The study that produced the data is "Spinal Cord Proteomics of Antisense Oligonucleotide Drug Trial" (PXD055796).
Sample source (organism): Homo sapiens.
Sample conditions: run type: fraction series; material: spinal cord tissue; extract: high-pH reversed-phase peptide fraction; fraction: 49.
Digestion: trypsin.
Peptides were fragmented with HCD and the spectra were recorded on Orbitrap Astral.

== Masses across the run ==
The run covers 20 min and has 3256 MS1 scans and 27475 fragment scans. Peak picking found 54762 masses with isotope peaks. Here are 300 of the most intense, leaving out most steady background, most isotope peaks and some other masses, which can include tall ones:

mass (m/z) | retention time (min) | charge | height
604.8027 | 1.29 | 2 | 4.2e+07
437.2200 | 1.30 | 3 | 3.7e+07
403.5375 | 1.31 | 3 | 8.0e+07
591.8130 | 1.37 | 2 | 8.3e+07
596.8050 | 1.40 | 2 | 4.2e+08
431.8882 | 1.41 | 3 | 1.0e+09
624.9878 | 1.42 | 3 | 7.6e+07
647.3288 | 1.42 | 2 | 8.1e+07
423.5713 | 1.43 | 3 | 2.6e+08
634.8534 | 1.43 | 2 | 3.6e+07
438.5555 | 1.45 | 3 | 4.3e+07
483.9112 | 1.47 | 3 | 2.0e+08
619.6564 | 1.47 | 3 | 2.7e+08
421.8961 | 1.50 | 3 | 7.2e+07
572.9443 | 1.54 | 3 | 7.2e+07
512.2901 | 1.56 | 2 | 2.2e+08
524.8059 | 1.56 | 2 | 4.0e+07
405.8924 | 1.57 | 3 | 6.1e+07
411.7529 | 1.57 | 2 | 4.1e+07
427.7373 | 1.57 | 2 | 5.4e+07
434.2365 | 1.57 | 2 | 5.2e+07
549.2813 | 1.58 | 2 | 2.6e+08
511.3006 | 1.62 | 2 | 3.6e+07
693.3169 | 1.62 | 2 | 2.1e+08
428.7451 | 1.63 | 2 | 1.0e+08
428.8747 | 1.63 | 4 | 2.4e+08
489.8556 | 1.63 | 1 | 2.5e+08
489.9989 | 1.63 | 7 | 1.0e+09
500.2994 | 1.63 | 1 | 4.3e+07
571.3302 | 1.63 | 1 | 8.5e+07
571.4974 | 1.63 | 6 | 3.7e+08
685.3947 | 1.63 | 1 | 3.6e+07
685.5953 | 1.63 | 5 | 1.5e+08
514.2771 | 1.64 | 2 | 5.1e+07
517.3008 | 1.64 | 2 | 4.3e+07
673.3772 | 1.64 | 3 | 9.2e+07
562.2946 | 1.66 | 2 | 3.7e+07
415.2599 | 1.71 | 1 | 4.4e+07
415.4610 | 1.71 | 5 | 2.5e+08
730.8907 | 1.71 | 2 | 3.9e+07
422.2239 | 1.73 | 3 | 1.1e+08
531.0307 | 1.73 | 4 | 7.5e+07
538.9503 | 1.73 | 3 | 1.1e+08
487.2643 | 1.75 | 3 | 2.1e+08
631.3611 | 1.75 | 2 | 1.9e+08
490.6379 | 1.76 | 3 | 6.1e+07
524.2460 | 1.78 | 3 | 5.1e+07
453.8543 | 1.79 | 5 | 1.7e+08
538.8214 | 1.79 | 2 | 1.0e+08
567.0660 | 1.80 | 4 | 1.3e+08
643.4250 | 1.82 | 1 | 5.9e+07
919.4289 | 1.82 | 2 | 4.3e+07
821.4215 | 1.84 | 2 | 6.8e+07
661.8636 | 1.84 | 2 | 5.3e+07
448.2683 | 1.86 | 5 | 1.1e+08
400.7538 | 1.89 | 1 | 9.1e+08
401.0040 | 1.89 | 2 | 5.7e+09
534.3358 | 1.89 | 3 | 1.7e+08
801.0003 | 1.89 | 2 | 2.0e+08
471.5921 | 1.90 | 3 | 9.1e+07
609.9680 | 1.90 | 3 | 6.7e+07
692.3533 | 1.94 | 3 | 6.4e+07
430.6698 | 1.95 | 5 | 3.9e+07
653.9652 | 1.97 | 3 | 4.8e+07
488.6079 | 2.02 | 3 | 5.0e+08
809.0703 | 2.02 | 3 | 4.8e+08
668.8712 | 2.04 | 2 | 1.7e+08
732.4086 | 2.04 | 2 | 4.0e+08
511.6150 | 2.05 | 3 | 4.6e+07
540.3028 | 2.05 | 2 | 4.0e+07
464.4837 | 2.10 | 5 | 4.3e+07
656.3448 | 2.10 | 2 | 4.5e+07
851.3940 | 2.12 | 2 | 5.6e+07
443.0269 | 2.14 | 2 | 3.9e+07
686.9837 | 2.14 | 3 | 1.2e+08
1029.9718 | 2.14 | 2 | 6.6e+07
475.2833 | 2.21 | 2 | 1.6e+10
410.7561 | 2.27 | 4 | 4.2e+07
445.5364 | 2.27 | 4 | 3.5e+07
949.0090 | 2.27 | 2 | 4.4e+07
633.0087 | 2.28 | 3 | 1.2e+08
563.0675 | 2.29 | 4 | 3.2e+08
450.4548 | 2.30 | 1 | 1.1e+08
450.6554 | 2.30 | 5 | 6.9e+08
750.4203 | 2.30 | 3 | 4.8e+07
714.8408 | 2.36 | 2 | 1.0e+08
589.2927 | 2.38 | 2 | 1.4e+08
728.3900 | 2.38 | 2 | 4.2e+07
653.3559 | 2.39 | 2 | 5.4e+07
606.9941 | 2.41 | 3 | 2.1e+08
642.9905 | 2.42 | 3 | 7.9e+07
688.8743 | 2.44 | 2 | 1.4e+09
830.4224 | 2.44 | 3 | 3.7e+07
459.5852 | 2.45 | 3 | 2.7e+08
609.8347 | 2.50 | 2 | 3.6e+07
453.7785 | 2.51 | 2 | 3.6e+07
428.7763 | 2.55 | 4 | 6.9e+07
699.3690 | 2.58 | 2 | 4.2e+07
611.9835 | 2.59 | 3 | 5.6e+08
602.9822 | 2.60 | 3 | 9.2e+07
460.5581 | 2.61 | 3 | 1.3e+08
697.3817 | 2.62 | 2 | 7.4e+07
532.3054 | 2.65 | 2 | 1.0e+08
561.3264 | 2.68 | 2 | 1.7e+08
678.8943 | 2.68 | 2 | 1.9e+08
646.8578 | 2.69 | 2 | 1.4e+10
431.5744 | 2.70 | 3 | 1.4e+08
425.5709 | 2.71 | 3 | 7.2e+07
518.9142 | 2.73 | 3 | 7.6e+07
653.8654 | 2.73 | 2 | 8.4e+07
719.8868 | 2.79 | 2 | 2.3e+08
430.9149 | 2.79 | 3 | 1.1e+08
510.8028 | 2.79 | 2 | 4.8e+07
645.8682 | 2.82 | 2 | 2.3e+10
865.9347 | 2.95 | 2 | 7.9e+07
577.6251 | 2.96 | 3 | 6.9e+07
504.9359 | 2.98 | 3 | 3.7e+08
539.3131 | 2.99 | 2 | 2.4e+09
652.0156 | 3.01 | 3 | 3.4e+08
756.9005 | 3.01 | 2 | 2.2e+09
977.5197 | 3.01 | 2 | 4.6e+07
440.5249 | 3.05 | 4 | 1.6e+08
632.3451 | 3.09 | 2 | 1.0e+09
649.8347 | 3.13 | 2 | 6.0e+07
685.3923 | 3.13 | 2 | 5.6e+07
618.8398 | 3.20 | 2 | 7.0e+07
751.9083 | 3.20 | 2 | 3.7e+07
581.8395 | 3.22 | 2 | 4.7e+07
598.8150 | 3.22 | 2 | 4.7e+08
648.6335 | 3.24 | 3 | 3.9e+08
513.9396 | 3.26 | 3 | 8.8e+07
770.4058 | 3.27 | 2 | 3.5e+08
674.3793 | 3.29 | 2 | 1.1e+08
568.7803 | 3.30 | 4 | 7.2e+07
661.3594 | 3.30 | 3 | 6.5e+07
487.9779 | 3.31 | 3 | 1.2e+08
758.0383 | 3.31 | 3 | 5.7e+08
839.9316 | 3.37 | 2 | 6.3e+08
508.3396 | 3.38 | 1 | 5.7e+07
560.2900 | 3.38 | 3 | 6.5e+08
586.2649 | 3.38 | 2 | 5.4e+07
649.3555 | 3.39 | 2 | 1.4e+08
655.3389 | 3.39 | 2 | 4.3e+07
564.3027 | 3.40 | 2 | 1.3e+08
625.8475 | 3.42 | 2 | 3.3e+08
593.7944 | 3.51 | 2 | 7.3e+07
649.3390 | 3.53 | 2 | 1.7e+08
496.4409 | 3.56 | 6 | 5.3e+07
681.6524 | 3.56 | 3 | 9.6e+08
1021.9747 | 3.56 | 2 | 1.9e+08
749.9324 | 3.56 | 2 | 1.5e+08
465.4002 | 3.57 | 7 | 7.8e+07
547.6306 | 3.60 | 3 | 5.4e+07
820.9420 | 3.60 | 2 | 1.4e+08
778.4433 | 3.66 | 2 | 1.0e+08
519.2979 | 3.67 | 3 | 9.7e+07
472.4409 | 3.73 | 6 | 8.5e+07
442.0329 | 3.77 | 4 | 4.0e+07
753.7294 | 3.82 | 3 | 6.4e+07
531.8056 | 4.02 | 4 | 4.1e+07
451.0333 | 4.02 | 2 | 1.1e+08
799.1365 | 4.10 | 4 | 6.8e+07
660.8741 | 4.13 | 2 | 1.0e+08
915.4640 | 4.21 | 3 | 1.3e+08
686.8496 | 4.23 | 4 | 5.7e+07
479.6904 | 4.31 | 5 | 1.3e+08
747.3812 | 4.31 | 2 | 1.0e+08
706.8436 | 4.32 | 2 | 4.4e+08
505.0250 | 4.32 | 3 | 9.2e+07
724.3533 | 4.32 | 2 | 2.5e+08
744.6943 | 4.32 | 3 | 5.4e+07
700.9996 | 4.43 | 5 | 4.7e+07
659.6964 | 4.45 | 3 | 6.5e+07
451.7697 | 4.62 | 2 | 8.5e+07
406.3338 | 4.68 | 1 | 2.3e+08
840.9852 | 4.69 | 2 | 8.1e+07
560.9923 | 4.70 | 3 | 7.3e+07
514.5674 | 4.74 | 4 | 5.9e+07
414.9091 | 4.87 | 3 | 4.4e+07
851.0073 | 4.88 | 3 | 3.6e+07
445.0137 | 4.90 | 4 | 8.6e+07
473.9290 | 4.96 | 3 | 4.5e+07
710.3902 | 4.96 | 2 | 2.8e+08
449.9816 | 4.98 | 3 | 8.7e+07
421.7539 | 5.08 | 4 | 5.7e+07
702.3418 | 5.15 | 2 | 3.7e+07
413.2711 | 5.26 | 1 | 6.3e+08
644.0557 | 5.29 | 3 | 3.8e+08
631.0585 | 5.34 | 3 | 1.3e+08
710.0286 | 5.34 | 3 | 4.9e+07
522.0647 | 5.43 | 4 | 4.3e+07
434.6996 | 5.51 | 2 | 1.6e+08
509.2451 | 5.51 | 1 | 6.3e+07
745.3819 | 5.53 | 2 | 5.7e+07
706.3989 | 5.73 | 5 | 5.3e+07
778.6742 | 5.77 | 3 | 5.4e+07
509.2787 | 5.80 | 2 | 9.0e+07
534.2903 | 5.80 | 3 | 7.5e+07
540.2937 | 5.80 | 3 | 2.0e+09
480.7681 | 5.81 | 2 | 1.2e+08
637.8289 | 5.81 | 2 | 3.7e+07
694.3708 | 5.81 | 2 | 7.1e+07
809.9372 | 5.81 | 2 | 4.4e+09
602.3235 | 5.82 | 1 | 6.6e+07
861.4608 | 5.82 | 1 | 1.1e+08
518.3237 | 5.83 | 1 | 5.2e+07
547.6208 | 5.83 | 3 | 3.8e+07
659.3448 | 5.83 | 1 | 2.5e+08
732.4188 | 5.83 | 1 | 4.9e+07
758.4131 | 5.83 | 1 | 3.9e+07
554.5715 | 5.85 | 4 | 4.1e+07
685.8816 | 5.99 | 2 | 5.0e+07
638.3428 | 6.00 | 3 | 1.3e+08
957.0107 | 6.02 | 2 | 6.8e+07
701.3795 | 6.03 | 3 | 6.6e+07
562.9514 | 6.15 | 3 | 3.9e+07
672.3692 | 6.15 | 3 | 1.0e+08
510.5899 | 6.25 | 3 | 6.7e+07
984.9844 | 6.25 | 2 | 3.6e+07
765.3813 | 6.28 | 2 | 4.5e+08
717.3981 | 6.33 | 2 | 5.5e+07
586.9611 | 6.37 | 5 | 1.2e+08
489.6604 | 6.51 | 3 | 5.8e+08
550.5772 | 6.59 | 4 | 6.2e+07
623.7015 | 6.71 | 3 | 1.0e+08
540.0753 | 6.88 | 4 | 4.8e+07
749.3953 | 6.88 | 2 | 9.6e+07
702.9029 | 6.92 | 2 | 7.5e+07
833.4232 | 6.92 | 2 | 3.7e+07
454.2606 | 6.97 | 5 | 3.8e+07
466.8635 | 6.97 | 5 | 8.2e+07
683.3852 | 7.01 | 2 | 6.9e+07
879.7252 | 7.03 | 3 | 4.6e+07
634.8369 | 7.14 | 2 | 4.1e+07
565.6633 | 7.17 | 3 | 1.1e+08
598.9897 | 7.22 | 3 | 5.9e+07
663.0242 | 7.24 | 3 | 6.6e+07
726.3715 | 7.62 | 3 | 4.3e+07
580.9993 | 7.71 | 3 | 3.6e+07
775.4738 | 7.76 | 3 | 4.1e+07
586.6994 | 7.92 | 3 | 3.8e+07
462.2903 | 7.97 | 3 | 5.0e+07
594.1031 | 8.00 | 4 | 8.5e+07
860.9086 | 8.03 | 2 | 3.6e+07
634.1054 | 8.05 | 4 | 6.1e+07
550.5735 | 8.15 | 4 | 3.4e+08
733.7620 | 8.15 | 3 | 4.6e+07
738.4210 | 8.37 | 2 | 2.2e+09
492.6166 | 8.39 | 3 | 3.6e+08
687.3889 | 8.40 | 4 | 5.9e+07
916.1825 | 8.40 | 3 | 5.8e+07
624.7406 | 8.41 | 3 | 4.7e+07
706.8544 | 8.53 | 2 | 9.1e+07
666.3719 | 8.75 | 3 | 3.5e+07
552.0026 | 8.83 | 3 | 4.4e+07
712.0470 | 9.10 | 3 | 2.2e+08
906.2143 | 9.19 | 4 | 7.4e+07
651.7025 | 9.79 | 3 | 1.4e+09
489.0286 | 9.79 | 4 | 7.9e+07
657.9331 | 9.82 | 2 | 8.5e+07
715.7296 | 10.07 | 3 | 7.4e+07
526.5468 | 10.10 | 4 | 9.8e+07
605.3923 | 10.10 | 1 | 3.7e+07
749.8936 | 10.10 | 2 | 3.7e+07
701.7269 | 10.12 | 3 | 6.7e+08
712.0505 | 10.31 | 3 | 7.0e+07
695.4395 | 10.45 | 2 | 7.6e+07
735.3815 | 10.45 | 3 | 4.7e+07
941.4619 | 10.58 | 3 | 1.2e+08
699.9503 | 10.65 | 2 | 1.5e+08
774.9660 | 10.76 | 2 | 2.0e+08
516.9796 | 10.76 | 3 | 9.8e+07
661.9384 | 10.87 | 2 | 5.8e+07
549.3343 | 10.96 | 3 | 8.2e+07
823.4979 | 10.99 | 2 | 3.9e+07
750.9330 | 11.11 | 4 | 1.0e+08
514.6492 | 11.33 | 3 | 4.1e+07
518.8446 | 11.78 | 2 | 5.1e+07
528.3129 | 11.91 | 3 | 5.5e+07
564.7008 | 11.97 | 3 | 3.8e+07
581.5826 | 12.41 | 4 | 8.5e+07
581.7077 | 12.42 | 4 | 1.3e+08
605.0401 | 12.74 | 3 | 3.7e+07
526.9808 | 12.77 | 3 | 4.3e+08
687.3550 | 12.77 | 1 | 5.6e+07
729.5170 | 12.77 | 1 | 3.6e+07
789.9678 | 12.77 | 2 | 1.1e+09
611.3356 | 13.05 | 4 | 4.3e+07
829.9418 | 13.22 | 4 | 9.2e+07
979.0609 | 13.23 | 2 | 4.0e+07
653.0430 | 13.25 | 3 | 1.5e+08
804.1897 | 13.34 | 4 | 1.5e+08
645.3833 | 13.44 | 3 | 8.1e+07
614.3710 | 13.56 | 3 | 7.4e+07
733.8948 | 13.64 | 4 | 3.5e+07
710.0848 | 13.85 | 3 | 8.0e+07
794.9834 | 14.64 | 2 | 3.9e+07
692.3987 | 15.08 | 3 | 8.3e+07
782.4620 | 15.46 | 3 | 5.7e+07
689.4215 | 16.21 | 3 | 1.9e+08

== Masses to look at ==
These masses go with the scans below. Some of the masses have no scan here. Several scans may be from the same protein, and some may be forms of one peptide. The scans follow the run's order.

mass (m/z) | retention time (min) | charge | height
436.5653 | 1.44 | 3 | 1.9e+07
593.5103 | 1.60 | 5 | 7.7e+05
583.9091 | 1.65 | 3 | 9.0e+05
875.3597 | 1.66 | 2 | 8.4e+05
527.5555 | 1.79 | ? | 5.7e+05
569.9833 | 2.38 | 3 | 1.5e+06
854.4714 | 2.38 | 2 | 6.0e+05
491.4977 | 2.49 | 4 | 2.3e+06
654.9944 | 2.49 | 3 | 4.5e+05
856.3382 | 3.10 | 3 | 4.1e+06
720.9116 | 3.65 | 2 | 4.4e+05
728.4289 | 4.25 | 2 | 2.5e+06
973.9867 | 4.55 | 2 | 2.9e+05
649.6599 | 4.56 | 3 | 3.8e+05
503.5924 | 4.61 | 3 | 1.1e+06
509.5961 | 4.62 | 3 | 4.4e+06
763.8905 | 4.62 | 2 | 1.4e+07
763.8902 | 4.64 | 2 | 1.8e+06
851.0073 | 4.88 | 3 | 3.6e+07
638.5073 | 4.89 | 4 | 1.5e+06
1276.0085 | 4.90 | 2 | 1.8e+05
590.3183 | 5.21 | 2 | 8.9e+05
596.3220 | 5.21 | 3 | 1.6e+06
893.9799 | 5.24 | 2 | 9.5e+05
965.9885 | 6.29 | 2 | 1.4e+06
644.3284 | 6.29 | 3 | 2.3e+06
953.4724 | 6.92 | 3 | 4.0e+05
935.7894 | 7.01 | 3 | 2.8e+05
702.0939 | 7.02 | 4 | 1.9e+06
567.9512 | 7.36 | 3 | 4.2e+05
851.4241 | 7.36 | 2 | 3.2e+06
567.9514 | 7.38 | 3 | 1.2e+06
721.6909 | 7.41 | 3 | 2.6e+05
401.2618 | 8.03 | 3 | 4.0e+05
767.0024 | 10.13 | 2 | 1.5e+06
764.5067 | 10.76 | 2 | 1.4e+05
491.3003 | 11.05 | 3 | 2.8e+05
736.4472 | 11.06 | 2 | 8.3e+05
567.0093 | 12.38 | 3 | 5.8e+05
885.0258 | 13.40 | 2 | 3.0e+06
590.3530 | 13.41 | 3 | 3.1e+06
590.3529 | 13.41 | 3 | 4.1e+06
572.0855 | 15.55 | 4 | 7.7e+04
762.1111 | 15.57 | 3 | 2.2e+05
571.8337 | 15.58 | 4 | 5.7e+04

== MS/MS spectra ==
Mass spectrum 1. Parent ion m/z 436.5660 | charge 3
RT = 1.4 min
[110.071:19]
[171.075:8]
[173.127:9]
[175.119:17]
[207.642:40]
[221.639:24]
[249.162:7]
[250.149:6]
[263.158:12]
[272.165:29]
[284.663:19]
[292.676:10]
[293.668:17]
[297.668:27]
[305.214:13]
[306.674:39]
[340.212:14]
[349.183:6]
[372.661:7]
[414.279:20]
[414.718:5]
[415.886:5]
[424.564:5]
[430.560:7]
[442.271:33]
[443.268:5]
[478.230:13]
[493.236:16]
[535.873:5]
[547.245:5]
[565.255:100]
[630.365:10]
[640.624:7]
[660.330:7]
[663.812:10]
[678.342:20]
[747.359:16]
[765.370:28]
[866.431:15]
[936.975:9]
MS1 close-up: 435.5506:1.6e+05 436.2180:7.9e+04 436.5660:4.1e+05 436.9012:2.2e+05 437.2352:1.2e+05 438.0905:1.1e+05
Peaks accounted for: y1 = 175.119, y3 = 349.183, y4 = 478.230, y5 = 565.255, y6 = 678.342, y7 = 765.370, y8 = 866.431, b1 = 442.271, b1^2 = 221.639, b2^2 = 272.165, b3 = 630.365, y5-18 = 547.245, y6-18 = 660.330, y7-18 = 747.359, b2-18^2 = 263.158, b3-18^2 = 306.674, a1 = 414.279, p-18^3 = 430.560, H immonium = 110.071, cleaved tag = 305.214
ID: [TMTpro]-HTSISESSR [99%]

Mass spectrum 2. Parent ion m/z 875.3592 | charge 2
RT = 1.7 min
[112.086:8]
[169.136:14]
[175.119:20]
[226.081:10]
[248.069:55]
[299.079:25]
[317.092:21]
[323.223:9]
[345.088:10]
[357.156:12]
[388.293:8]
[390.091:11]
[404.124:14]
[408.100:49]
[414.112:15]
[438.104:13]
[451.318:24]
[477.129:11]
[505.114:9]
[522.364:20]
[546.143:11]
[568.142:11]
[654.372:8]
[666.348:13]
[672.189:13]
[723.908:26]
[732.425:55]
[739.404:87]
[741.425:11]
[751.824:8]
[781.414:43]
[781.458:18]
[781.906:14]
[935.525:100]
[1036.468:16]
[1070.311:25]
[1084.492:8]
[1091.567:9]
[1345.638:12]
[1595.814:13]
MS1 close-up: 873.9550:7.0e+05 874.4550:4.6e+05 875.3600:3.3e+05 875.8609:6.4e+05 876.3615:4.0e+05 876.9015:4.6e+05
Peaks accounted for: y1 = 451.318, y4 = 739.404, y6 = 935.525, y10^2 = 751.824, b2 = 248.069, b3 = 408.100, b3-18 = 390.091, int(C[Carbamidomethyl]PV) = 357.156
ID: SC[Carbamidomethyl]C[Carbamidomethyl]SC[Carbamidomethyl]C[Carbamidomethyl]PVGC[Carbamidomethyl]AK[TMTpro] [99%]

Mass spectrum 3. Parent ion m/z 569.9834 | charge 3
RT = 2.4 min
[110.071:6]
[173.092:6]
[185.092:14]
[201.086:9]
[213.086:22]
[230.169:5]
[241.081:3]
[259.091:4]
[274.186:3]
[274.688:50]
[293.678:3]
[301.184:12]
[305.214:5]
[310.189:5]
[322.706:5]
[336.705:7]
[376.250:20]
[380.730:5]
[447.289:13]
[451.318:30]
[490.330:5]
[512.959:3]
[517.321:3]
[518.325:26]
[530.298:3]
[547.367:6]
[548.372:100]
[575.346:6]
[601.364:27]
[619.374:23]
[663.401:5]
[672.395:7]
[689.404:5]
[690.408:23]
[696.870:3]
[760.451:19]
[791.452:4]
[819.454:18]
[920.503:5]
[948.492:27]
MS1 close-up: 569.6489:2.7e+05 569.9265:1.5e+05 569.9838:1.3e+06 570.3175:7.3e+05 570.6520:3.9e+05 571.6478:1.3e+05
Peaks accounted for: y1 = 451.318, y2 = 548.372, y2^2 = 274.688, y3 = 663.401, y4 = 760.451, y4^2 = 380.730, b1 = 376.250, b2 = 447.289, b3 = 518.325, b4 = 619.374, b5 = 690.408, b6 = 819.454, b7 = 948.492, b4-18 = 601.364, b5-18 = 672.395, a3 = 490.330, a6 = 791.452, a7 = 920.503, int(AT) = 173.092, int(PD-28) = 185.092, int(AE) = 201.086, int(PD) = 213.086, int(EE-18) = 241.081, int(EE) = 259.091, cleaved tag = 305.214
ID: [TMTpro]-AAATAEEPDPK[TMTpro] [99%]

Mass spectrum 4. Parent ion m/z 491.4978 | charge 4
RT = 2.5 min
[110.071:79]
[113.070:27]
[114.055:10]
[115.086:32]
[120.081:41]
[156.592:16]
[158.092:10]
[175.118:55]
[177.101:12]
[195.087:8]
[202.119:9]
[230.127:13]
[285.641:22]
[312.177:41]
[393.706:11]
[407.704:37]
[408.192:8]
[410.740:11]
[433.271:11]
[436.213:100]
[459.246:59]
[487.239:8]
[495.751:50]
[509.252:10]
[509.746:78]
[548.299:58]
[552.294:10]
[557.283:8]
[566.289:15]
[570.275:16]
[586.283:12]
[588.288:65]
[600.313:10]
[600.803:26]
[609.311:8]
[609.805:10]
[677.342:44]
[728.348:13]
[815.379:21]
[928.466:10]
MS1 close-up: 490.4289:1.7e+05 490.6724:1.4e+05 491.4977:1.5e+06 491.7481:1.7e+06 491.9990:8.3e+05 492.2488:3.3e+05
Peaks accounted for: y1 = 175.118, y2 = 312.177, y2^2 = 156.592, y3 = 459.246, y3^2 = 230.127, y4 = 588.288, b1 = 433.271, b2 = 548.299, b3 = 677.342, b4^2 = 407.704, b5^2 = 436.213, b6^2 = 509.746, b7^2 = 566.289, b8^2 = 609.805, y1-17 = 158.092, y4-18 = 570.275, y4-18^2 = 285.641, b7-18^2 = 557.283, b8-18^2 = 600.803, int(HG) = 195.087, H immonium = 110.071, F immonium = 120.081
ID: [TMTpro]-QDEHGFISREFHR at M+1 [90%]

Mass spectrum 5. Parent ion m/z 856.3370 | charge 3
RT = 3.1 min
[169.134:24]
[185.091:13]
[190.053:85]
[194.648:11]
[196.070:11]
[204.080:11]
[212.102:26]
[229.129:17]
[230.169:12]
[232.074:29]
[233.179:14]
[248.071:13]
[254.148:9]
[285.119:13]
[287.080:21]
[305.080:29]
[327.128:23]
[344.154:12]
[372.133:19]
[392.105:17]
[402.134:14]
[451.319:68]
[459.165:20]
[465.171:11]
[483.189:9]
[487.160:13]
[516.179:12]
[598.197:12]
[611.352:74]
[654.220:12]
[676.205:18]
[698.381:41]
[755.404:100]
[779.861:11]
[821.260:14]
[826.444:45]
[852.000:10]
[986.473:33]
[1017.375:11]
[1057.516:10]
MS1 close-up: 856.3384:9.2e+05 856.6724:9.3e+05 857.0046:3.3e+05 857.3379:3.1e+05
Peaks accounted for: y1 = 451.319, y2 = 611.352, y3 = 698.381, y4 = 755.404, y5 = 826.444, y6 = 986.473, y7 = 1057.516, b1 = 190.053, b2 = 305.080, b3 = 402.134, b4 = 516.179, b5 = 676.205, int(SP) = 185.091, int(C[Carbamidomethyl]A-28) = 204.080, int(PN) = 212.102, int(C[Carbamidomethyl]A) = 232.074, int(C[Carbamidomethyl]S) = 248.071, int(PVG) = 254.148, int(DPN) = 327.128, int(PNC[Carbamidomethyl]) = 372.133, int(C[Carbamidomethyl]AC[Carbamidomethyl]) = 392.105, int(PNC[Carbamidomethyl]S) = 459.165, int(DPNC[Carbamidomethyl]) = 487.160
ID: [Acetyl]-M[Oxidation]DPNC[Carbamidomethyl]SC[Carbamidomethyl]SPVGSC[Carbamidomethyl]AC[Carbamidomethyl]AGSC[Carbamidomethyl]K[TMTpro] [99%]

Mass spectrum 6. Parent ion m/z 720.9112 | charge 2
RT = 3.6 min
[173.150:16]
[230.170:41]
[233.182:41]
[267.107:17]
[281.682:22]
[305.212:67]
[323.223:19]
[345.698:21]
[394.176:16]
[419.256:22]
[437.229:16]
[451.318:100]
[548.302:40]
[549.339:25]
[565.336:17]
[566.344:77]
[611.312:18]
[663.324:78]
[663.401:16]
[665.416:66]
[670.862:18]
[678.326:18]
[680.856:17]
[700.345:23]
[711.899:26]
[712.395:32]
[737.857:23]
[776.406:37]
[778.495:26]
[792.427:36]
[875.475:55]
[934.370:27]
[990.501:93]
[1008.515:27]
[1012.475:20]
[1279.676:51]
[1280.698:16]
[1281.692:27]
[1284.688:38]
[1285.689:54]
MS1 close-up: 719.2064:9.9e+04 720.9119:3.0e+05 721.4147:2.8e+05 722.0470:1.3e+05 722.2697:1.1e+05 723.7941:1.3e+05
Peaks accounted for: y1 = 451.318, y2 = 566.344, y3 = 665.416, y4 = 778.495, b1 = 419.256, b2 = 548.302, b3 = 663.324, b4 = 776.406, b5 = 875.475, b6 = 990.501, p-18^2 = 711.899, p-17^2 = 712.395, cleaved tag = 305.212
ID: [TMTpro]-NEDLVDK[TMTpro] [99%]

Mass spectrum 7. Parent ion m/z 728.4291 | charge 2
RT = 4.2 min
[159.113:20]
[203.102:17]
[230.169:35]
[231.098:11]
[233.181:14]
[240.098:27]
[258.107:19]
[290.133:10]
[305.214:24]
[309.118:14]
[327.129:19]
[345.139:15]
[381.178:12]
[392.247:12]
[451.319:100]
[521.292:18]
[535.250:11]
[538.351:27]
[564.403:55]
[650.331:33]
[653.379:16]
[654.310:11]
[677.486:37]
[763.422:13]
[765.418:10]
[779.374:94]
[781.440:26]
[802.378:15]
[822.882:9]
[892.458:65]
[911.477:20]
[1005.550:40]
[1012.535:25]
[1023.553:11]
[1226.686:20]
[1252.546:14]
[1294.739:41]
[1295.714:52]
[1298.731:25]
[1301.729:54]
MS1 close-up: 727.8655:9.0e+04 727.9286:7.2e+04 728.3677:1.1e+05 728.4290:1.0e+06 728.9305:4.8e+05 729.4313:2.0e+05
Peaks accounted for: y1 = 451.319, y2 = 564.403, y3 = 677.486, b1 = 392.247, b2 = 521.292, b3 = 650.331, b4 = 779.374, b5 = 892.458, b6 = 1005.550, cleaved tag = 305.214
ID: [TMTpro]-SEEEIIK[TMTpro] [99%]

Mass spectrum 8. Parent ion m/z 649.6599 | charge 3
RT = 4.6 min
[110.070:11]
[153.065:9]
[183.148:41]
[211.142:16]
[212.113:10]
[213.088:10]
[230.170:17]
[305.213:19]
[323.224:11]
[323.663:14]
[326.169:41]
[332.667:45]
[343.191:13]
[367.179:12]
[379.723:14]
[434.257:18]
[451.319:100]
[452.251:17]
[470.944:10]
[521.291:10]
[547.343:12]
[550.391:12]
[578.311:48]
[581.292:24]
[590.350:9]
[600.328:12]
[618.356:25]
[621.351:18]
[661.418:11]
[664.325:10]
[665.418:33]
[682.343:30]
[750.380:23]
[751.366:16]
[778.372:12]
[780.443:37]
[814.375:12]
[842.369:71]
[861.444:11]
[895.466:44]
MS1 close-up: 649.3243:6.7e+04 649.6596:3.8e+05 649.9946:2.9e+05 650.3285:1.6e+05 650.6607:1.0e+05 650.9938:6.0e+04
Peaks accounted for: y1 = 451.319, y2 = 550.391, y3 = 665.418, y4 = 780.443, y5 = 895.466, b1 = 452.251, b2 = 581.292, b3 = 682.343, b4 = 842.369, b3-18 = 664.325, b4-64 = 778.372, a4 = 814.375, int(PL-28) = 183.148, int(PL) = 211.142, int(PLD) = 326.169, cleaved tag = 305.213
ID: [TMTpro]-M[Oxidation]ETC[Carbamidomethyl]PLDDDVK[TMTpro] [99%]

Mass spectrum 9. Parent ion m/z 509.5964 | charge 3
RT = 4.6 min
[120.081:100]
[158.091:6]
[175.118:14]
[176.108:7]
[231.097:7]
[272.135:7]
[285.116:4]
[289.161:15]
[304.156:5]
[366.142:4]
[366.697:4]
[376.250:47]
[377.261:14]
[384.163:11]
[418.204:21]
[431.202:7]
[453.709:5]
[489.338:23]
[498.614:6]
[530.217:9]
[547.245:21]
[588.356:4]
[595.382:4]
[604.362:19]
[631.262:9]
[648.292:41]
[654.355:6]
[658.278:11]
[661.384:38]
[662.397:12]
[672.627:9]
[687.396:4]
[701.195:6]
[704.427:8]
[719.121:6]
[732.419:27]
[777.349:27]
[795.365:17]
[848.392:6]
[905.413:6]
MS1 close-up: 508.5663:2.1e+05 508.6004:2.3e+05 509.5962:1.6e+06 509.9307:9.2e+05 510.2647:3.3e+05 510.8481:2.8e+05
Peaks accounted for: y1 = 175.118, y2 = 289.161, y3 = 418.204, y4 = 547.245, y5 = 648.292, y6 = 795.365, b1 = 376.250, b2 = 489.338, b3 = 604.362, b4 = 661.384, b5 = 732.419, y1-17 = 158.091, y2-17 = 272.135, y4-17 = 530.217, y5-17 = 631.262, y6-18 = 777.349, y7-18 = 848.392, y8-18 = 905.413, a5 = 704.427, int(TE) = 231.097, F immonium = 120.081
ID: [TMTpro]-ALDGAFTEENR [99%]

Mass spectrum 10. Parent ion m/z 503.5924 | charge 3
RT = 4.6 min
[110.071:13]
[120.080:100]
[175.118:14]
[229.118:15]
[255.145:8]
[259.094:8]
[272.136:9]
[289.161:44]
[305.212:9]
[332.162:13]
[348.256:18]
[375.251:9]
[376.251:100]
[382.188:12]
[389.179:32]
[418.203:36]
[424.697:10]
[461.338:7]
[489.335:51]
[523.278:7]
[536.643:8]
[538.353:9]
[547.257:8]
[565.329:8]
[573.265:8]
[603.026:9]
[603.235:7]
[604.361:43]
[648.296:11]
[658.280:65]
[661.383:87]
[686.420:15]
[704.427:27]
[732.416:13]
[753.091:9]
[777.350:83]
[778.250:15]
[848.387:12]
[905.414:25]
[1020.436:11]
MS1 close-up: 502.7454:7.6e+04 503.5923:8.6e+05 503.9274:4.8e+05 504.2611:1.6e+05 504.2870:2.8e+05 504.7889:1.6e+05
Compared with scan 9, the neutral mass is about 18.01 Da lighter. The peaks in common include scan 9's b1, b2, b3, b4, b5, y1, y2 and y3. Shifted by that mass: scan 9's y6 to 777.350.
Peaks accounted for: y1 = 175.118, y2 = 289.161, y3 = 418.203, y6 = 777.350, y6^2 = 389.179, y7 = 848.387, y7^2 = 424.697, y8 = 905.414, y9 = 1020.436, b1 = 376.251, b2 = 489.335, b3 = 604.361, b4 = 661.383, b5 = 732.416, y2-17 = 272.136, a1 = 348.256, a2 = 461.338, a5 = 704.427, int(LD) = 229.118, int(EE) = 259.094, F immonium = 120.080, cleaved tag = 305.212
ID: [TMTpro]-ALDGAFT[Dehydrated]EENR [55%]; [TMTpro]-ALDGAFTE[Dehydrated]ENR [20%]

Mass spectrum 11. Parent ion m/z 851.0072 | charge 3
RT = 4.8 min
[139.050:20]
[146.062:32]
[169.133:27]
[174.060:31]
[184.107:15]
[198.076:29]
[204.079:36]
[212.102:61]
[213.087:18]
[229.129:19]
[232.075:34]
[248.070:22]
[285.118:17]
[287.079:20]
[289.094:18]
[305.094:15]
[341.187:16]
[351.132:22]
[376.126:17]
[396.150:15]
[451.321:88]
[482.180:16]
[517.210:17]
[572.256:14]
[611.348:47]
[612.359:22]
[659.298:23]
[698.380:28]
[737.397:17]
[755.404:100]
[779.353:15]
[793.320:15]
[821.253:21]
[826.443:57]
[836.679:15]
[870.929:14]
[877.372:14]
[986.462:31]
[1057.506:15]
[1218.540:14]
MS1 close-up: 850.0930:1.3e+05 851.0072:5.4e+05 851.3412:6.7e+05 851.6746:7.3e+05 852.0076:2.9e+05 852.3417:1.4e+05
Compared with scan 5, this peptide measures about 15.99 Da lighter. Recurring here: that scan's y1, y2, y3, y4, y5, y6 and y7. Shifted by that mass: that scan's b1 to 174.060.
Peaks accounted for: y1 = 451.321, y2 = 611.348, y3 = 698.380, y4 = 755.404, y5 = 826.443, y6 = 986.462, y7 = 1057.506, y12^2 = 779.353, y19^3 = 793.320, b1 = 174.060, y3-17^2 = 341.187, y4-18 = 737.397, a1 = 146.062, int(PN-28) = 184.107, int(C[Carbamidomethyl]A-28) = 204.079, int(PN) = 212.102, int(DP) = 213.087, int(C[Carbamidomethyl]A) = 232.075, int(C[Carbamidomethyl]S) = 248.070, int(C[Carbamidomethyl]AG) = 289.094, int(GSC[Carbamidomethyl]A) = 376.126
ID: [Acetyl]-MDPNC[Carbamidomethyl]SC[Carbamidomethyl]SPVGSC[Carbamidomethyl]AC[Carbamidomethyl]AGSC[Carbamidomethyl]K[TMTpro] [90%]

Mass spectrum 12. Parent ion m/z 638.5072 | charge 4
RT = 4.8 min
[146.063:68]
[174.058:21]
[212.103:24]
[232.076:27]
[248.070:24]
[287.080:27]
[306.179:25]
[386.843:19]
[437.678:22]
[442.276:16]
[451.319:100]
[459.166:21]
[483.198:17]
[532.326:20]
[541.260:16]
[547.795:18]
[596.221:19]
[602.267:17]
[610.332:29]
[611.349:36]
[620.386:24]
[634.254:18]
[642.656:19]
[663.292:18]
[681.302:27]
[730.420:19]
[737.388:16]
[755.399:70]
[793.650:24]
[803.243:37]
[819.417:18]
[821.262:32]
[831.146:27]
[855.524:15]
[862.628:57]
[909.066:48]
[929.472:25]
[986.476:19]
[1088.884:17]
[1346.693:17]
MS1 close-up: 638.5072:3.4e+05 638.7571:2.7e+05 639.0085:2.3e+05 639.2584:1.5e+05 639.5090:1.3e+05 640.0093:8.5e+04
Same neutral mass as scan 11, at another charge and at about the same time. Shared peaks include that scan's b1, y1, y2, y4 and y6.
Peaks accounted for: y1 = 451.319, y2 = 611.349, y2^2 = 306.179, y4 = 755.399, y6 = 986.476, y10^2 = 681.302, b1 = 174.058, y4-18 = 737.388, a1 = 146.063, p-17^4 = 634.254, int(PNC[Carbamidomethyl]S) = 459.166
ID: [Acetyl]-MDPNC[Carbamidomethyl]SC[Carbamidomethyl]SPVGSC[Carbamidomethyl]AC[Carbamidomethyl]AGSC[Carbamidomethyl]K[TMTpro] [90%]

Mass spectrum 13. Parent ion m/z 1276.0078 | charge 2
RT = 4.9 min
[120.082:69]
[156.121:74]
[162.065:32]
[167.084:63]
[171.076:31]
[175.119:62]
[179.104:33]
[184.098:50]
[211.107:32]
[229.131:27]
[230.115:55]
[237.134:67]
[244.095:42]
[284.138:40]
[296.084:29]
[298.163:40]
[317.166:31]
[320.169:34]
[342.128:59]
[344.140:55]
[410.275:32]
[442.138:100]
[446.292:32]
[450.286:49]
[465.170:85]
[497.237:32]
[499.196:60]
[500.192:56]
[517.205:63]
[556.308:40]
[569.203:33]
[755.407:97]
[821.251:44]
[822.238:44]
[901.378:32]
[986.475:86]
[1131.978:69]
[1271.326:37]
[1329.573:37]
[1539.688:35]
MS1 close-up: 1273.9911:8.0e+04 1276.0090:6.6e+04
Peaks accounted for: y4 = 755.407, y6 = 986.475, y18^2 = 1131.978, y12-18 = 1539.688
ID: [Acetyl]-MDPNC[Carbamidomethyl]SC[Carbamidomethyl]SPVGSC[Carbamidomethyl]AC[Carbamidomethyl]AGSC[Carbamidomethyl]K[TMTpro] [60%]

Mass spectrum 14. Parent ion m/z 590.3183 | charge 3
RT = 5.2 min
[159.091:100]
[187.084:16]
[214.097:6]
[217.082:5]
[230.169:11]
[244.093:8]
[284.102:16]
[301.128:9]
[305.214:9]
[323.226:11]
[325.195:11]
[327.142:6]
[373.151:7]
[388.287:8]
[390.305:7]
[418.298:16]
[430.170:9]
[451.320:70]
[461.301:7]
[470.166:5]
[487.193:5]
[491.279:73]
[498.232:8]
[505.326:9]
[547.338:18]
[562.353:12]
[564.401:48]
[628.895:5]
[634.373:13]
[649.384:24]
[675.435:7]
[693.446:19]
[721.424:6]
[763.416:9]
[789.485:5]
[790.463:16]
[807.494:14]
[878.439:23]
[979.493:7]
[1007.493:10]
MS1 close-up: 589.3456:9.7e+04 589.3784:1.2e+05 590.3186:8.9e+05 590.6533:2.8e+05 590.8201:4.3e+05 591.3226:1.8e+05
Peaks accounted for: y1 = 451.320, y3 = 649.384, y3^2 = 325.195, b1 = 418.298, b2 = 505.326, b3 = 634.373, b4 = 763.416, b5 = 878.439, b6 = 1007.493, a1 = 390.305, a6 = 979.493, cleaved tag = 305.214
ID: [TMTpro]-ISEEDELDT[Dehydrated]K[TMTpro] [60%]; [TMTpro]-ISEEDELD[Dehydrated]TK[TMTpro] [30%]

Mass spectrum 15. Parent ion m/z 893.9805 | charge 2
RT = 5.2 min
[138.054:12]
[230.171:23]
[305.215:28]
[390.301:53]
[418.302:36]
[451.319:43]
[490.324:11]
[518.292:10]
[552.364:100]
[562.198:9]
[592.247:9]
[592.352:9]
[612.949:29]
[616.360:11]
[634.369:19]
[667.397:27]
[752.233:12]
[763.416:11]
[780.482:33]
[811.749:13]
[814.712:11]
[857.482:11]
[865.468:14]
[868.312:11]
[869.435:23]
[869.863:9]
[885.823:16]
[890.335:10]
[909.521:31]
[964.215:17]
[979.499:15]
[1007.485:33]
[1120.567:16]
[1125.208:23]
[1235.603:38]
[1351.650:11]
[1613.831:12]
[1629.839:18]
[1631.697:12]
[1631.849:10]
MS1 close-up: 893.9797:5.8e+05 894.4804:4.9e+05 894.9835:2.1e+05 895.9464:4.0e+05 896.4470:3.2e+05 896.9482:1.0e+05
Peaks accounted for: y1 = 451.319, y2 = 552.364, y3 = 667.397, y4 = 780.482, y5 = 909.521, b1 = 418.302, b3 = 634.369, b4 = 763.416, b6 = 1007.485, b7 = 1120.567, b8 = 1235.603, y9-18 = 1351.650, b3-18 = 616.360, a1 = 390.301, cleaved tag = 305.215
ID: [TMTpro]-ISEEDELDTK[TMTpro] [99%]

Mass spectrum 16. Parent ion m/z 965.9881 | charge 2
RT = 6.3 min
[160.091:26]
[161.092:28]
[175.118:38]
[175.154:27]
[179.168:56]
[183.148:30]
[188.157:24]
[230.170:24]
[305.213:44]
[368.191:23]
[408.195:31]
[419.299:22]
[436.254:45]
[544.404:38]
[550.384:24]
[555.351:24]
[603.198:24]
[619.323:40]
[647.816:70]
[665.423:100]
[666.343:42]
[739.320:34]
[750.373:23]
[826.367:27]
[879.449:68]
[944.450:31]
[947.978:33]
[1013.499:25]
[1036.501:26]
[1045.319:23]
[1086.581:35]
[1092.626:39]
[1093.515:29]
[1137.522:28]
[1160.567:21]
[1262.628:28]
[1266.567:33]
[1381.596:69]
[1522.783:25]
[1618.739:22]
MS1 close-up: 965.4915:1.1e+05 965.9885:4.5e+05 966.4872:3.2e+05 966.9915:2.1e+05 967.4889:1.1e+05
Relative to scan 8, this peptide measures about 16.00 Da lighter. Shared peaks include scan 8's y2 and y3. Shifted by that mass: that scan's b1 to 436.254, b3 to 666.343, b4 to 826.367.
Peaks accounted for: y2 = 550.384, y3 = 665.423, b1 = 436.254, b3 = 666.343, b4 = 826.367, b6 = 1036.501, b8 = 1266.567, b9 = 1381.596, cleaved tag = 305.213
ID: [TMTpro]-METC[Carbamidomethyl]PLDDDVK[TMTpro] [99%]

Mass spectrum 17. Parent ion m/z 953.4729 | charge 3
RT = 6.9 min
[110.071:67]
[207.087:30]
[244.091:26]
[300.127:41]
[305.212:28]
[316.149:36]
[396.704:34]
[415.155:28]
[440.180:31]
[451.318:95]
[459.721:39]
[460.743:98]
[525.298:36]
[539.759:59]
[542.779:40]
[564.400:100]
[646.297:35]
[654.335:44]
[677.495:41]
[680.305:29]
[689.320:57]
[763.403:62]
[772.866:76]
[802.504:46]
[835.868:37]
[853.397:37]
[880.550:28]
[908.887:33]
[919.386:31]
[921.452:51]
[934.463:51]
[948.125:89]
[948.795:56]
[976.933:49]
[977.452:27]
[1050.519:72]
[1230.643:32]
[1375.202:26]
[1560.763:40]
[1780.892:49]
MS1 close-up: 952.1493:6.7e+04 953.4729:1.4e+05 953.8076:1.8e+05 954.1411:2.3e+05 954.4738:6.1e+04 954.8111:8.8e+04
Peaks accounted for: y1 = 451.318, y2 = 564.400, y3 = 677.495, y13 = 1780.892, y14^2 = 934.463, b2 = 525.298, b3 = 654.335, b7^2 = 539.759, int(NGQ) = 300.127, int(SDI) = 316.149, int(DNGQ) = 415.155, H immonium = 110.071, cleaved tag = 305.212
ID: [TMTpro]-YGEHEASPDNGQNEFSDIIK[TMTpro] [90%]

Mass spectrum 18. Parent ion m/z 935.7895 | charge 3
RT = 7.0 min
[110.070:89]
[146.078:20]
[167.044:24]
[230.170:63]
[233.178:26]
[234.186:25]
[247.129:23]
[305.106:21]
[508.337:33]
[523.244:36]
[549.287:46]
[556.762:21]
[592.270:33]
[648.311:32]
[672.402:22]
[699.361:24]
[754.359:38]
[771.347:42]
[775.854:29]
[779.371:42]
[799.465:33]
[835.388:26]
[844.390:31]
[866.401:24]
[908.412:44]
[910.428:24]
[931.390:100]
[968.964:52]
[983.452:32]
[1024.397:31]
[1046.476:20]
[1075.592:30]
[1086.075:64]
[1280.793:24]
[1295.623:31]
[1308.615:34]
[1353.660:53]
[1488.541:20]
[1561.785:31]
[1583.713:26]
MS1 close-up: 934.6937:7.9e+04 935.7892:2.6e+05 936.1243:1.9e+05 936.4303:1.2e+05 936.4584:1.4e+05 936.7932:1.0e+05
Peaks accounted for: y2 = 508.337, b2 = 549.287, b4 = 779.371, b5 = 908.412, b6^2 = 523.244, b8 = 1295.623, b8^2 = 648.311, H immonium = 110.070
ID: [TMTpro]-EDTEEHHLRDYFEEYGK[TMTpro] [90%]

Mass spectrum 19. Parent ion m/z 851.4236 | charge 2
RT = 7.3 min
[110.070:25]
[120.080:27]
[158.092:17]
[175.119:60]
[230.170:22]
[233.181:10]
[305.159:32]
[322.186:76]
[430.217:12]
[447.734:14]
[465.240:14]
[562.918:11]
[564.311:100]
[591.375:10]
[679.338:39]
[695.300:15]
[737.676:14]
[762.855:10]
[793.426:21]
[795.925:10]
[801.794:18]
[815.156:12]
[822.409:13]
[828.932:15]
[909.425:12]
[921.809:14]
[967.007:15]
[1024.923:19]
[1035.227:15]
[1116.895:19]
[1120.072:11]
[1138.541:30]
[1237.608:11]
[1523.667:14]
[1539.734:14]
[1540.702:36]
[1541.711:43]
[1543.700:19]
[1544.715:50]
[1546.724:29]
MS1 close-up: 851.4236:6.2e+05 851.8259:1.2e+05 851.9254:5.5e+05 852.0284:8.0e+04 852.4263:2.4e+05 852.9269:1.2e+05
Peaks accounted for: y1 = 175.119, y2 = 322.186, y4 = 564.311, y5 = 679.338, y7 = 909.425, y10 = 1237.608, b1 = 465.240, b4 = 793.426, b7 = 1138.541, y1-17 = 158.092, y2-17 = 305.159, F immonium = 120.080
ID: [TMTpro]-C[Carbamidomethyl]QSLTEDLEFR [99%]

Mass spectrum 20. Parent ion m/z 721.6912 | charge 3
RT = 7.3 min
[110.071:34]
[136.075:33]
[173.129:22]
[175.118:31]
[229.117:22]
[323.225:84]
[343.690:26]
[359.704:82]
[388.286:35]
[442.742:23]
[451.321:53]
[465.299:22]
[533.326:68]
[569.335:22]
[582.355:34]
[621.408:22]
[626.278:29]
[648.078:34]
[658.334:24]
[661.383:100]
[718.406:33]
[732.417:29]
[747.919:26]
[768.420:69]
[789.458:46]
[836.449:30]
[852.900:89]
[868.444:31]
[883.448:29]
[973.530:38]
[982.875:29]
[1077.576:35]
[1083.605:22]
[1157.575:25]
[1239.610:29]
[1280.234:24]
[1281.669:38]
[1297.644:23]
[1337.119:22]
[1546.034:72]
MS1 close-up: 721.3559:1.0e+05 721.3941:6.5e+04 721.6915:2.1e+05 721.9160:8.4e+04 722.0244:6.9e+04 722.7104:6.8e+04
Peaks accounted for: y1 = 451.321, y2 = 582.355, y4 = 768.420, y5 = 883.448, b2 = 533.326, b3 = 661.383, b4 = 718.406
ID: [TMTpro]-DLQGAM[Oxidation]DDLDADMK[TMTpro] at M+1 [99%]

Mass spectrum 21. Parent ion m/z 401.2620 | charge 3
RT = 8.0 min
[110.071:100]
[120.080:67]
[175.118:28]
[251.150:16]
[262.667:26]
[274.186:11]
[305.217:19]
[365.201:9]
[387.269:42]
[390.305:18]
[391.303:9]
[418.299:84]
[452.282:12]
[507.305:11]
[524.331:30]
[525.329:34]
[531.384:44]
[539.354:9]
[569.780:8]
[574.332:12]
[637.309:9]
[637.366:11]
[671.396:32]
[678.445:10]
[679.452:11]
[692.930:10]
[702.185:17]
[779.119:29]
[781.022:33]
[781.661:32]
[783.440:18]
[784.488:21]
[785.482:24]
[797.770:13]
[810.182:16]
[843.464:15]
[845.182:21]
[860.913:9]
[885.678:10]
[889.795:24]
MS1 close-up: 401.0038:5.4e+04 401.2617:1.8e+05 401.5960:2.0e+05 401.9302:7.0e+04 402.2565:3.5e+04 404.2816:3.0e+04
Peaks accounted for: y1 = 175.118, y2 = 274.186, y3 = 387.269, y4 = 524.331, y4^2 = 262.667, y5 = 671.396, y6 = 784.488, b1 = 418.299, b2 = 531.384, b3 = 678.445, y4-17 = 507.305, a1 = 390.305, int(HL) = 251.150, H immonium = 110.071, F immonium = 120.080
ID: [TMTpro]-LIFHLVR [99%]

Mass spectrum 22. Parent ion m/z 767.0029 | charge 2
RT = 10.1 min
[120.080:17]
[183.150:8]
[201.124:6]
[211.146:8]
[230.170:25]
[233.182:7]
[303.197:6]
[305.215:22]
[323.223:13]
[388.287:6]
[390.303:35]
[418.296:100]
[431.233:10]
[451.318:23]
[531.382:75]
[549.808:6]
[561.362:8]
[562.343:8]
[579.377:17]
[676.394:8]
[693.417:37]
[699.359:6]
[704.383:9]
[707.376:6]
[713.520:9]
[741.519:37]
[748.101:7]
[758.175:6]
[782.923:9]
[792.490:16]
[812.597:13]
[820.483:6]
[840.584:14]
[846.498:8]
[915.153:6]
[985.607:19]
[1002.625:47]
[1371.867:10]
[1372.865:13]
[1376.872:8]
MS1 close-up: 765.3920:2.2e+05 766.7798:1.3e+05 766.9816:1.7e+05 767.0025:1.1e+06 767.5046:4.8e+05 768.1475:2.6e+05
Peaks accounted for: y1 = 451.318, y2 = 579.377, y3 = 693.417, y4 = 792.490, y6 = 1002.625, b1 = 418.296, b2 = 531.382, b4 = 741.519, b5 = 840.584, y2-18 = 561.362, y2-17 = 562.343, y3-17 = 676.394, y6-17 = 985.607, a1 = 390.303, a4 = 713.520, cleaved tag = 305.215
ID: [TMTpro]-LLPLVNQK[TMTpro] [99%]

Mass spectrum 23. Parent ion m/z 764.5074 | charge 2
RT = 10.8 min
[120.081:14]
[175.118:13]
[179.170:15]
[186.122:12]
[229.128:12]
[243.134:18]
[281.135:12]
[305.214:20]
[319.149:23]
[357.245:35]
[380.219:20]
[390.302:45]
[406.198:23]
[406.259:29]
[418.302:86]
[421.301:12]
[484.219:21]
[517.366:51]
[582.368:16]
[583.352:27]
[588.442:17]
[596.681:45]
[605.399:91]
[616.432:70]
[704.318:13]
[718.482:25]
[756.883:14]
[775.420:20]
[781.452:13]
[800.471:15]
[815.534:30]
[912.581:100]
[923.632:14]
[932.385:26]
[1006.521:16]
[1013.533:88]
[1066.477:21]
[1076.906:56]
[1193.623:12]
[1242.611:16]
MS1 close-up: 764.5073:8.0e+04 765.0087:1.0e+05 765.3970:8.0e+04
Peaks accounted for: y3 = 605.399, y4 = 718.482, y5 = 815.534, y6 = 912.581, b1 = 418.302, b2 = 517.366, b3 = 616.432, b6 = 923.632, a1 = 390.302, a3 = 588.442, cleaved tag = 305.214
ID: [TMTpro]-IVVPPLPGK[TMTpro] [99%]

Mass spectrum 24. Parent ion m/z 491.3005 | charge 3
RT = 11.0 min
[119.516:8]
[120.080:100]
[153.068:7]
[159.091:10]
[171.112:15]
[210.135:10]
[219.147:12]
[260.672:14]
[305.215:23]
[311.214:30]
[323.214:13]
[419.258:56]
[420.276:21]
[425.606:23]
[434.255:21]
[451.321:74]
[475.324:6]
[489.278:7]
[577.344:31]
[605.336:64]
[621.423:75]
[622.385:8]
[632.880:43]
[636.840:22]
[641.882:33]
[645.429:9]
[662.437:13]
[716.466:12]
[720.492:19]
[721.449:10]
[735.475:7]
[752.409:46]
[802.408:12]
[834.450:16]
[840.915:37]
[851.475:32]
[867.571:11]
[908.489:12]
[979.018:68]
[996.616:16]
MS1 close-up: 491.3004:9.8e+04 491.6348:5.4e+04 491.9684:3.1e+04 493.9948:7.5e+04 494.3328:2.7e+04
Peaks accounted for: y1 = 451.321, y3 = 621.423, y3^2 = 311.214, y4 = 720.492, y5 = 867.571, b1 = 419.258, b2 = 605.336, b3 = 752.409, b4 = 851.475, b5 = 908.489, b4-17 = 834.450, a2 = 577.344, int(GL) = 171.112, F immonium = 120.080, W immonium = 159.091, cleaved tag = 305.215
ID: [TMTpro]-NWFVGLK[TMTpro] [99%]

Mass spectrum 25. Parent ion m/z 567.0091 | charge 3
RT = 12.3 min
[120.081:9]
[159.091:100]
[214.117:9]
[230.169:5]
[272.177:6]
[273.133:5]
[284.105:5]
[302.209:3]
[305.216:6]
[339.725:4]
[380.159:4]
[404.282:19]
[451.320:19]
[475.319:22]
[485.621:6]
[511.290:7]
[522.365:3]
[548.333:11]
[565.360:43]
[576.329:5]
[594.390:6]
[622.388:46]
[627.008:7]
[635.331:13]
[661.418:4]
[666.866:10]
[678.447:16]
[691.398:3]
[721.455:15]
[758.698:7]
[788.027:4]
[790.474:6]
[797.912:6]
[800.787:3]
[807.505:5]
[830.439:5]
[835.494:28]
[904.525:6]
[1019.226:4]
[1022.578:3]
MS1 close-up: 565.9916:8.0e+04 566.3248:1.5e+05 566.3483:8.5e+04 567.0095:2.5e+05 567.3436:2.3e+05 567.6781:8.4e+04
Peaks accounted for: y1 = 451.320, y2 = 565.360, y3 = 678.447, y3^2 = 339.725, b1 = 404.282, b2 = 475.319, b3 = 622.388, b4 = 721.455, b5 = 835.494, y2-17 = 548.333, y3-17 = 661.418, a3 = 594.390, a5 = 807.505, int(VN) = 214.117, F immonium = 120.081, W immonium = 159.091, cleaved tag = 305.216
ID: [TMTpro]-VAFVNWINK[TMTpro] [99%]

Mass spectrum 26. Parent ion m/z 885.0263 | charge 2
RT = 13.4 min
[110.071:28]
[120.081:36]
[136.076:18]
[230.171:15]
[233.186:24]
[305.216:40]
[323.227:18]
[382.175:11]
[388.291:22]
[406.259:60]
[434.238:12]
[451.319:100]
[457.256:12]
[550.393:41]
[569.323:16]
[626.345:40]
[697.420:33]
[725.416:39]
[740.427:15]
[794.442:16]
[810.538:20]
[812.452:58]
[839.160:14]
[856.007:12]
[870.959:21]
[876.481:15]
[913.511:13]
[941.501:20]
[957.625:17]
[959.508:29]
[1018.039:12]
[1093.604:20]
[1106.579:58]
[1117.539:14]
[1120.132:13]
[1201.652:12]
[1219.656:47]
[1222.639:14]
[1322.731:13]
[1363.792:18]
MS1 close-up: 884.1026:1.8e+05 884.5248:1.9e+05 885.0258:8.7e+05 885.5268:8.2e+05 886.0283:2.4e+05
Peaks accounted for: y1 = 451.319, y2 = 550.393, y4 = 810.538, y5 = 957.625, y9 = 1363.792, b1 = 406.259, b2 = 569.323, b3 = 626.345, b4 = 725.416, b5 = 812.452, b6 = 959.508, b7 = 1106.579, b8 = 1219.656, b5-18 = 794.442, b6-18 = 941.501, b8-18 = 1201.652, a4 = 697.420, int(SFF) = 382.175, F immonium = 120.081, Y immonium = 136.076, cleaved tag = 305.216
ID: [TMTpro]-TYGVSFFLVK[TMTpro] [99%]

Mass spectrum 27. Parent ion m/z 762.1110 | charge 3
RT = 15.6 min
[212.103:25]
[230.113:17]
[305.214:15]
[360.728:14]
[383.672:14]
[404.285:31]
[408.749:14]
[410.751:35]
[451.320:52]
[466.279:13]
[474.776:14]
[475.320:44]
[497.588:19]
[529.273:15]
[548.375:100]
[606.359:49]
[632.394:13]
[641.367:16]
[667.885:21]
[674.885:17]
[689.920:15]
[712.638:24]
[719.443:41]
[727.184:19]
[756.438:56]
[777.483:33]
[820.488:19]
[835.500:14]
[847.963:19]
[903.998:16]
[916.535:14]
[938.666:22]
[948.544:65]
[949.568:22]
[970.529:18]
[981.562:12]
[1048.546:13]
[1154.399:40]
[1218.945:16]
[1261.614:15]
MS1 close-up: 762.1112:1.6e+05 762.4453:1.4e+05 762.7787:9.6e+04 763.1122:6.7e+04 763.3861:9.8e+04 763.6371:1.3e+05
Peaks accounted for: y1 = 451.320, y2 = 548.375, y4 = 777.483, y6 = 981.562, b1 = 404.285, b2 = 475.320, b3 = 606.359, b4 = 719.443, b5 = 820.488, b6 = 948.544, y3-17 = 632.394, y5-18^2 = 408.749, p-17^3 = 756.438, int(TQ-18) = 212.103, int(TQ) = 230.113, cleaved tag = 305.214
ID: [TMTpro]-VAMLTQILEFGQTPK[TMTpro] [99%]

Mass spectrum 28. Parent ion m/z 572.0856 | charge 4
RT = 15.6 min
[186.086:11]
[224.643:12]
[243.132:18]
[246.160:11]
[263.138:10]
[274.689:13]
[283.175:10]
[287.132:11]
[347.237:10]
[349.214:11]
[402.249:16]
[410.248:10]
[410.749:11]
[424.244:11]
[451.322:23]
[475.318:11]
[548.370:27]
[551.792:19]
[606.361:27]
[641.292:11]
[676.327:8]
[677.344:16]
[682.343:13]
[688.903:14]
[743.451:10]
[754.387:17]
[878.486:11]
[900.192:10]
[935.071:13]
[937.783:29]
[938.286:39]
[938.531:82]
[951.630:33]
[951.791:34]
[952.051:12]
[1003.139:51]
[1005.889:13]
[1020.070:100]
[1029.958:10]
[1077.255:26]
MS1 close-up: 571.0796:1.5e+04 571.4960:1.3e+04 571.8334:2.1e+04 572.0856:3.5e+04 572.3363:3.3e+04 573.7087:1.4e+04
Peaks accounted for: y1 = 451.322, y2 = 548.370, y2^2 = 274.689, b2 = 475.318, b3 = 606.361
ID: [TMTpro]-VAMLTQILEFGQTPK[TMTpro] at M+1 [55%]

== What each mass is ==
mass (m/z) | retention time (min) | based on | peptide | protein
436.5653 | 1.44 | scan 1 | [TMTpro]-HTSISESSR | UTRN
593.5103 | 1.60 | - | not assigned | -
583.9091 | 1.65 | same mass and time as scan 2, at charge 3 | SC[Carbamidomethyl]C[Carbamidomethyl]SC[Carbamidomethyl]C[Carbamidomethyl]PVGC[Carbamidomethyl]AK[TMTpro] | MT1X (or a close relative)
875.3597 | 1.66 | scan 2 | SC[Carbamidomethyl]C[Carbamidomethyl]SC[Carbamidomethyl]C[Carbamidomethyl]PVGC[Carbamidomethyl]AK[TMTpro] | MT1X (or a close relative)
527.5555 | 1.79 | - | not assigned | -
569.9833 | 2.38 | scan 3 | [TMTpro]-AAATAEEPDPK[TMTpro] | NAP1L4
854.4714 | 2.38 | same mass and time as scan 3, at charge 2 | [TMTpro]-AAATAEEPDPK[TMTpro] | NAP1L4
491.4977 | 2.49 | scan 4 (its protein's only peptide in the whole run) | [TMTpro]-QDEHGFISREFHR at M+1 | CRYAB (rests on one peptide)
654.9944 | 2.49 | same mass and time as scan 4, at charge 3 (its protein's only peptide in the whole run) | [TMTpro]-QDEHGFISREFHR at M+1 | CRYAB (rests on one peptide)
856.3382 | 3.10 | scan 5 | [Acetyl]-M[Oxidation]DPNC[Carbamidomethyl]SC[Carbamidomethyl]SPVGSC[Carbamidomethyl]AC[Carbamidomethyl]AGSC[Carbamidomethyl]K[TMTpro] | MT1X
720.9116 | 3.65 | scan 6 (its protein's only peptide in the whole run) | [TMTpro]-NEDLVDK[TMTpro] | OTULIN (rests on one peptide)
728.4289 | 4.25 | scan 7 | [TMTpro]-SEEEIIK[TMTpro] | PEA15 (or a close relative)
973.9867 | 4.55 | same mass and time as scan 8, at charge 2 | [TMTpro]-M[Oxidation]ETC[Carbamidomethyl]PLDDDVK[TMTpro] | UTRN
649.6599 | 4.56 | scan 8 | [TMTpro]-M[Oxidation]ETC[Carbamidomethyl]PLDDDVK[TMTpro] | UTRN
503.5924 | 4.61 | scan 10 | [TMTpro]-ALDGAFT[Dehydrated]EENR (uncertain) | TLN1, if the peptide is right
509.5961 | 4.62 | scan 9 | [TMTpro]-ALDGAFTEENR | TLN1
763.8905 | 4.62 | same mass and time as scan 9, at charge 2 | [TMTpro]-ALDGAFTEENR | TLN1
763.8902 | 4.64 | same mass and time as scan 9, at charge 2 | [TMTpro]-ALDGAFTEENR | TLN1
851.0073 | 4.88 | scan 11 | [Acetyl]-MDPNC[Carbamidomethyl]SC[Carbamidomethyl]SPVGSC[Carbamidomethyl]AC[Carbamidomethyl]AGSC[Carbamidomethyl]K[TMTpro] | MT1X
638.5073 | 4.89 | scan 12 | [Acetyl]-MDPNC[Carbamidomethyl]SC[Carbamidomethyl]SPVGSC[Carbamidomethyl]AC[Carbamidomethyl]AGSC[Carbamidomethyl]K[TMTpro] | MT1X
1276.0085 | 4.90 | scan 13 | [Acetyl]-MDPNC[Carbamidomethyl]SC[Carbamidomethyl]SPVGSC[Carbamidomethyl]AC[Carbamidomethyl]AGSC[Carbamidomethyl]K[TMTpro] (uncertain) | MT1X, if the peptide is right
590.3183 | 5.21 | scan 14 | [TMTpro]-ISEEDELDT[Dehydrated]K[TMTpro] (site uncertain) | PEA15
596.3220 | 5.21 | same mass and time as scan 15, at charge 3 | [TMTpro]-ISEEDELDTK[TMTpro] | PEA15
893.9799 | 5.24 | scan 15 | [TMTpro]-ISEEDELDTK[TMTpro] | PEA15
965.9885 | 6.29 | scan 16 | [TMTpro]-METC[Carbamidomethyl]PLDDDVK[TMTpro] | UTRN
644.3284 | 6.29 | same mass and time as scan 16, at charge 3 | [TMTpro]-METC[Carbamidomethyl]PLDDDVK[TMTpro] | UTRN
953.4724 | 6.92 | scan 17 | [TMTpro]-YGEHEASPDNGQNEFSDIIK[TMTpro] | UTRN
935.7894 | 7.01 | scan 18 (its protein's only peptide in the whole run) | [TMTpro]-EDTEEHHLRDYFEEYGK[TMTpro] | HNRNPA2B1 (rests on one peptide)
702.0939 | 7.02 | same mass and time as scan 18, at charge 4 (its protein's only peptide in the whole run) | [TMTpro]-EDTEEHHLRDYFEEYGK[TMTpro] | HNRNPA2B1 (rests on one peptide)
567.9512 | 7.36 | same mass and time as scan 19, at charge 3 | [TMTpro]-C[Carbamidomethyl]QSLTEDLEFR | LMNB1
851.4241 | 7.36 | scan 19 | [TMTpro]-C[Carbamidomethyl]QSLTEDLEFR | LMNB1
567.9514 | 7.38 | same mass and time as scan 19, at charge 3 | [TMTpro]-C[Carbamidomethyl]QSLTEDLEFR | LMNB1
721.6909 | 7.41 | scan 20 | [TMTpro]-DLQGAM[Oxidation]DDLDADMK[TMTpro] at M+1 | UTRN
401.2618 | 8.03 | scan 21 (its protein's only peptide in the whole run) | [TMTpro]-LIFHLVR | MYO9A (rests on one peptide)
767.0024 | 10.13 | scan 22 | [TMTpro]-LLPLVNQK[TMTpro] | C11orf54
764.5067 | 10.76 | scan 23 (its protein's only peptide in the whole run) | [TMTpro]-IVVPPLPGK[TMTpro] | SNX12 (rests on one peptide)
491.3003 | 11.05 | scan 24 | [TMTpro]-NWFVGLK[TMTpro] | FGF1
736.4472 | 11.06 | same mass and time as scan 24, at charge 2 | [TMTpro]-NWFVGLK[TMTpro] | FGF1
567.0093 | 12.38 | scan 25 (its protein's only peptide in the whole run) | [TMTpro]-VAFVNWINK[TMTpro] | PLS1 (rests on one peptide)
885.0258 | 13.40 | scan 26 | [TMTpro]-TYGVSFFLVK[TMTpro] | TLN1 (or a close relative)
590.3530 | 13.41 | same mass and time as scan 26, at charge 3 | [TMTpro]-TYGVSFFLVK[TMTpro] | TLN1 (or a close relative)
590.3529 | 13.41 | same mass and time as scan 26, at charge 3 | [TMTpro]-TYGVSFFLVK[TMTpro] | TLN1 (or a close relative)
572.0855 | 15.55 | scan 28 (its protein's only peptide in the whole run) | [TMTpro]-VAMLTQILEFGQTPK[TMTpro] at M+1 (uncertain) | NSMAF, if the peptide is right (rests on one peptide)
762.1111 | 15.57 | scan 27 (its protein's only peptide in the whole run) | [TMTpro]-VAMLTQILEFGQTPK[TMTpro] | NSMAF (rests on one peptide)
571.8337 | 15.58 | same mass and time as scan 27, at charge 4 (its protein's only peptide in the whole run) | [TMTpro]-VAMLTQILEFGQTPK[TMTpro] | NSMAF (rests on one peptide)

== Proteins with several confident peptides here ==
- Scans 1, 8, 16, 17 and 20: 4 peptides of Utrophin (UTRN, P46939). These scans cover residues 4-23, 444-454, 823-831 and 2695-2708 of its 3433 residues.
- Scans 2, 5, 11 and 12: 2 peptides of Metallothionein-1X (MT1X, P80297). These scans cover residues 1-20 and 32-43 of its 61 residues. 1 of the peptides could also come from a close relative. Scan 13 may belong here too.
- Scans 7, 14 and 15: 2 peptides of Astrocytic phosphoprotein PEA-15 (PEA15, Q15121). These scans cover residues 89-98 and 116-122 of its 130 residues. 1 of the peptides could also come from a close relative.
- Scans 9 and 26: 2 peptides of Talin-1 (TLN1, Q9Y490). These scans cover residues 307-316 and 1545-1555 of its 2541 residues. 1 of the peptides could also come from a close relative. Scan 10 may belong here too.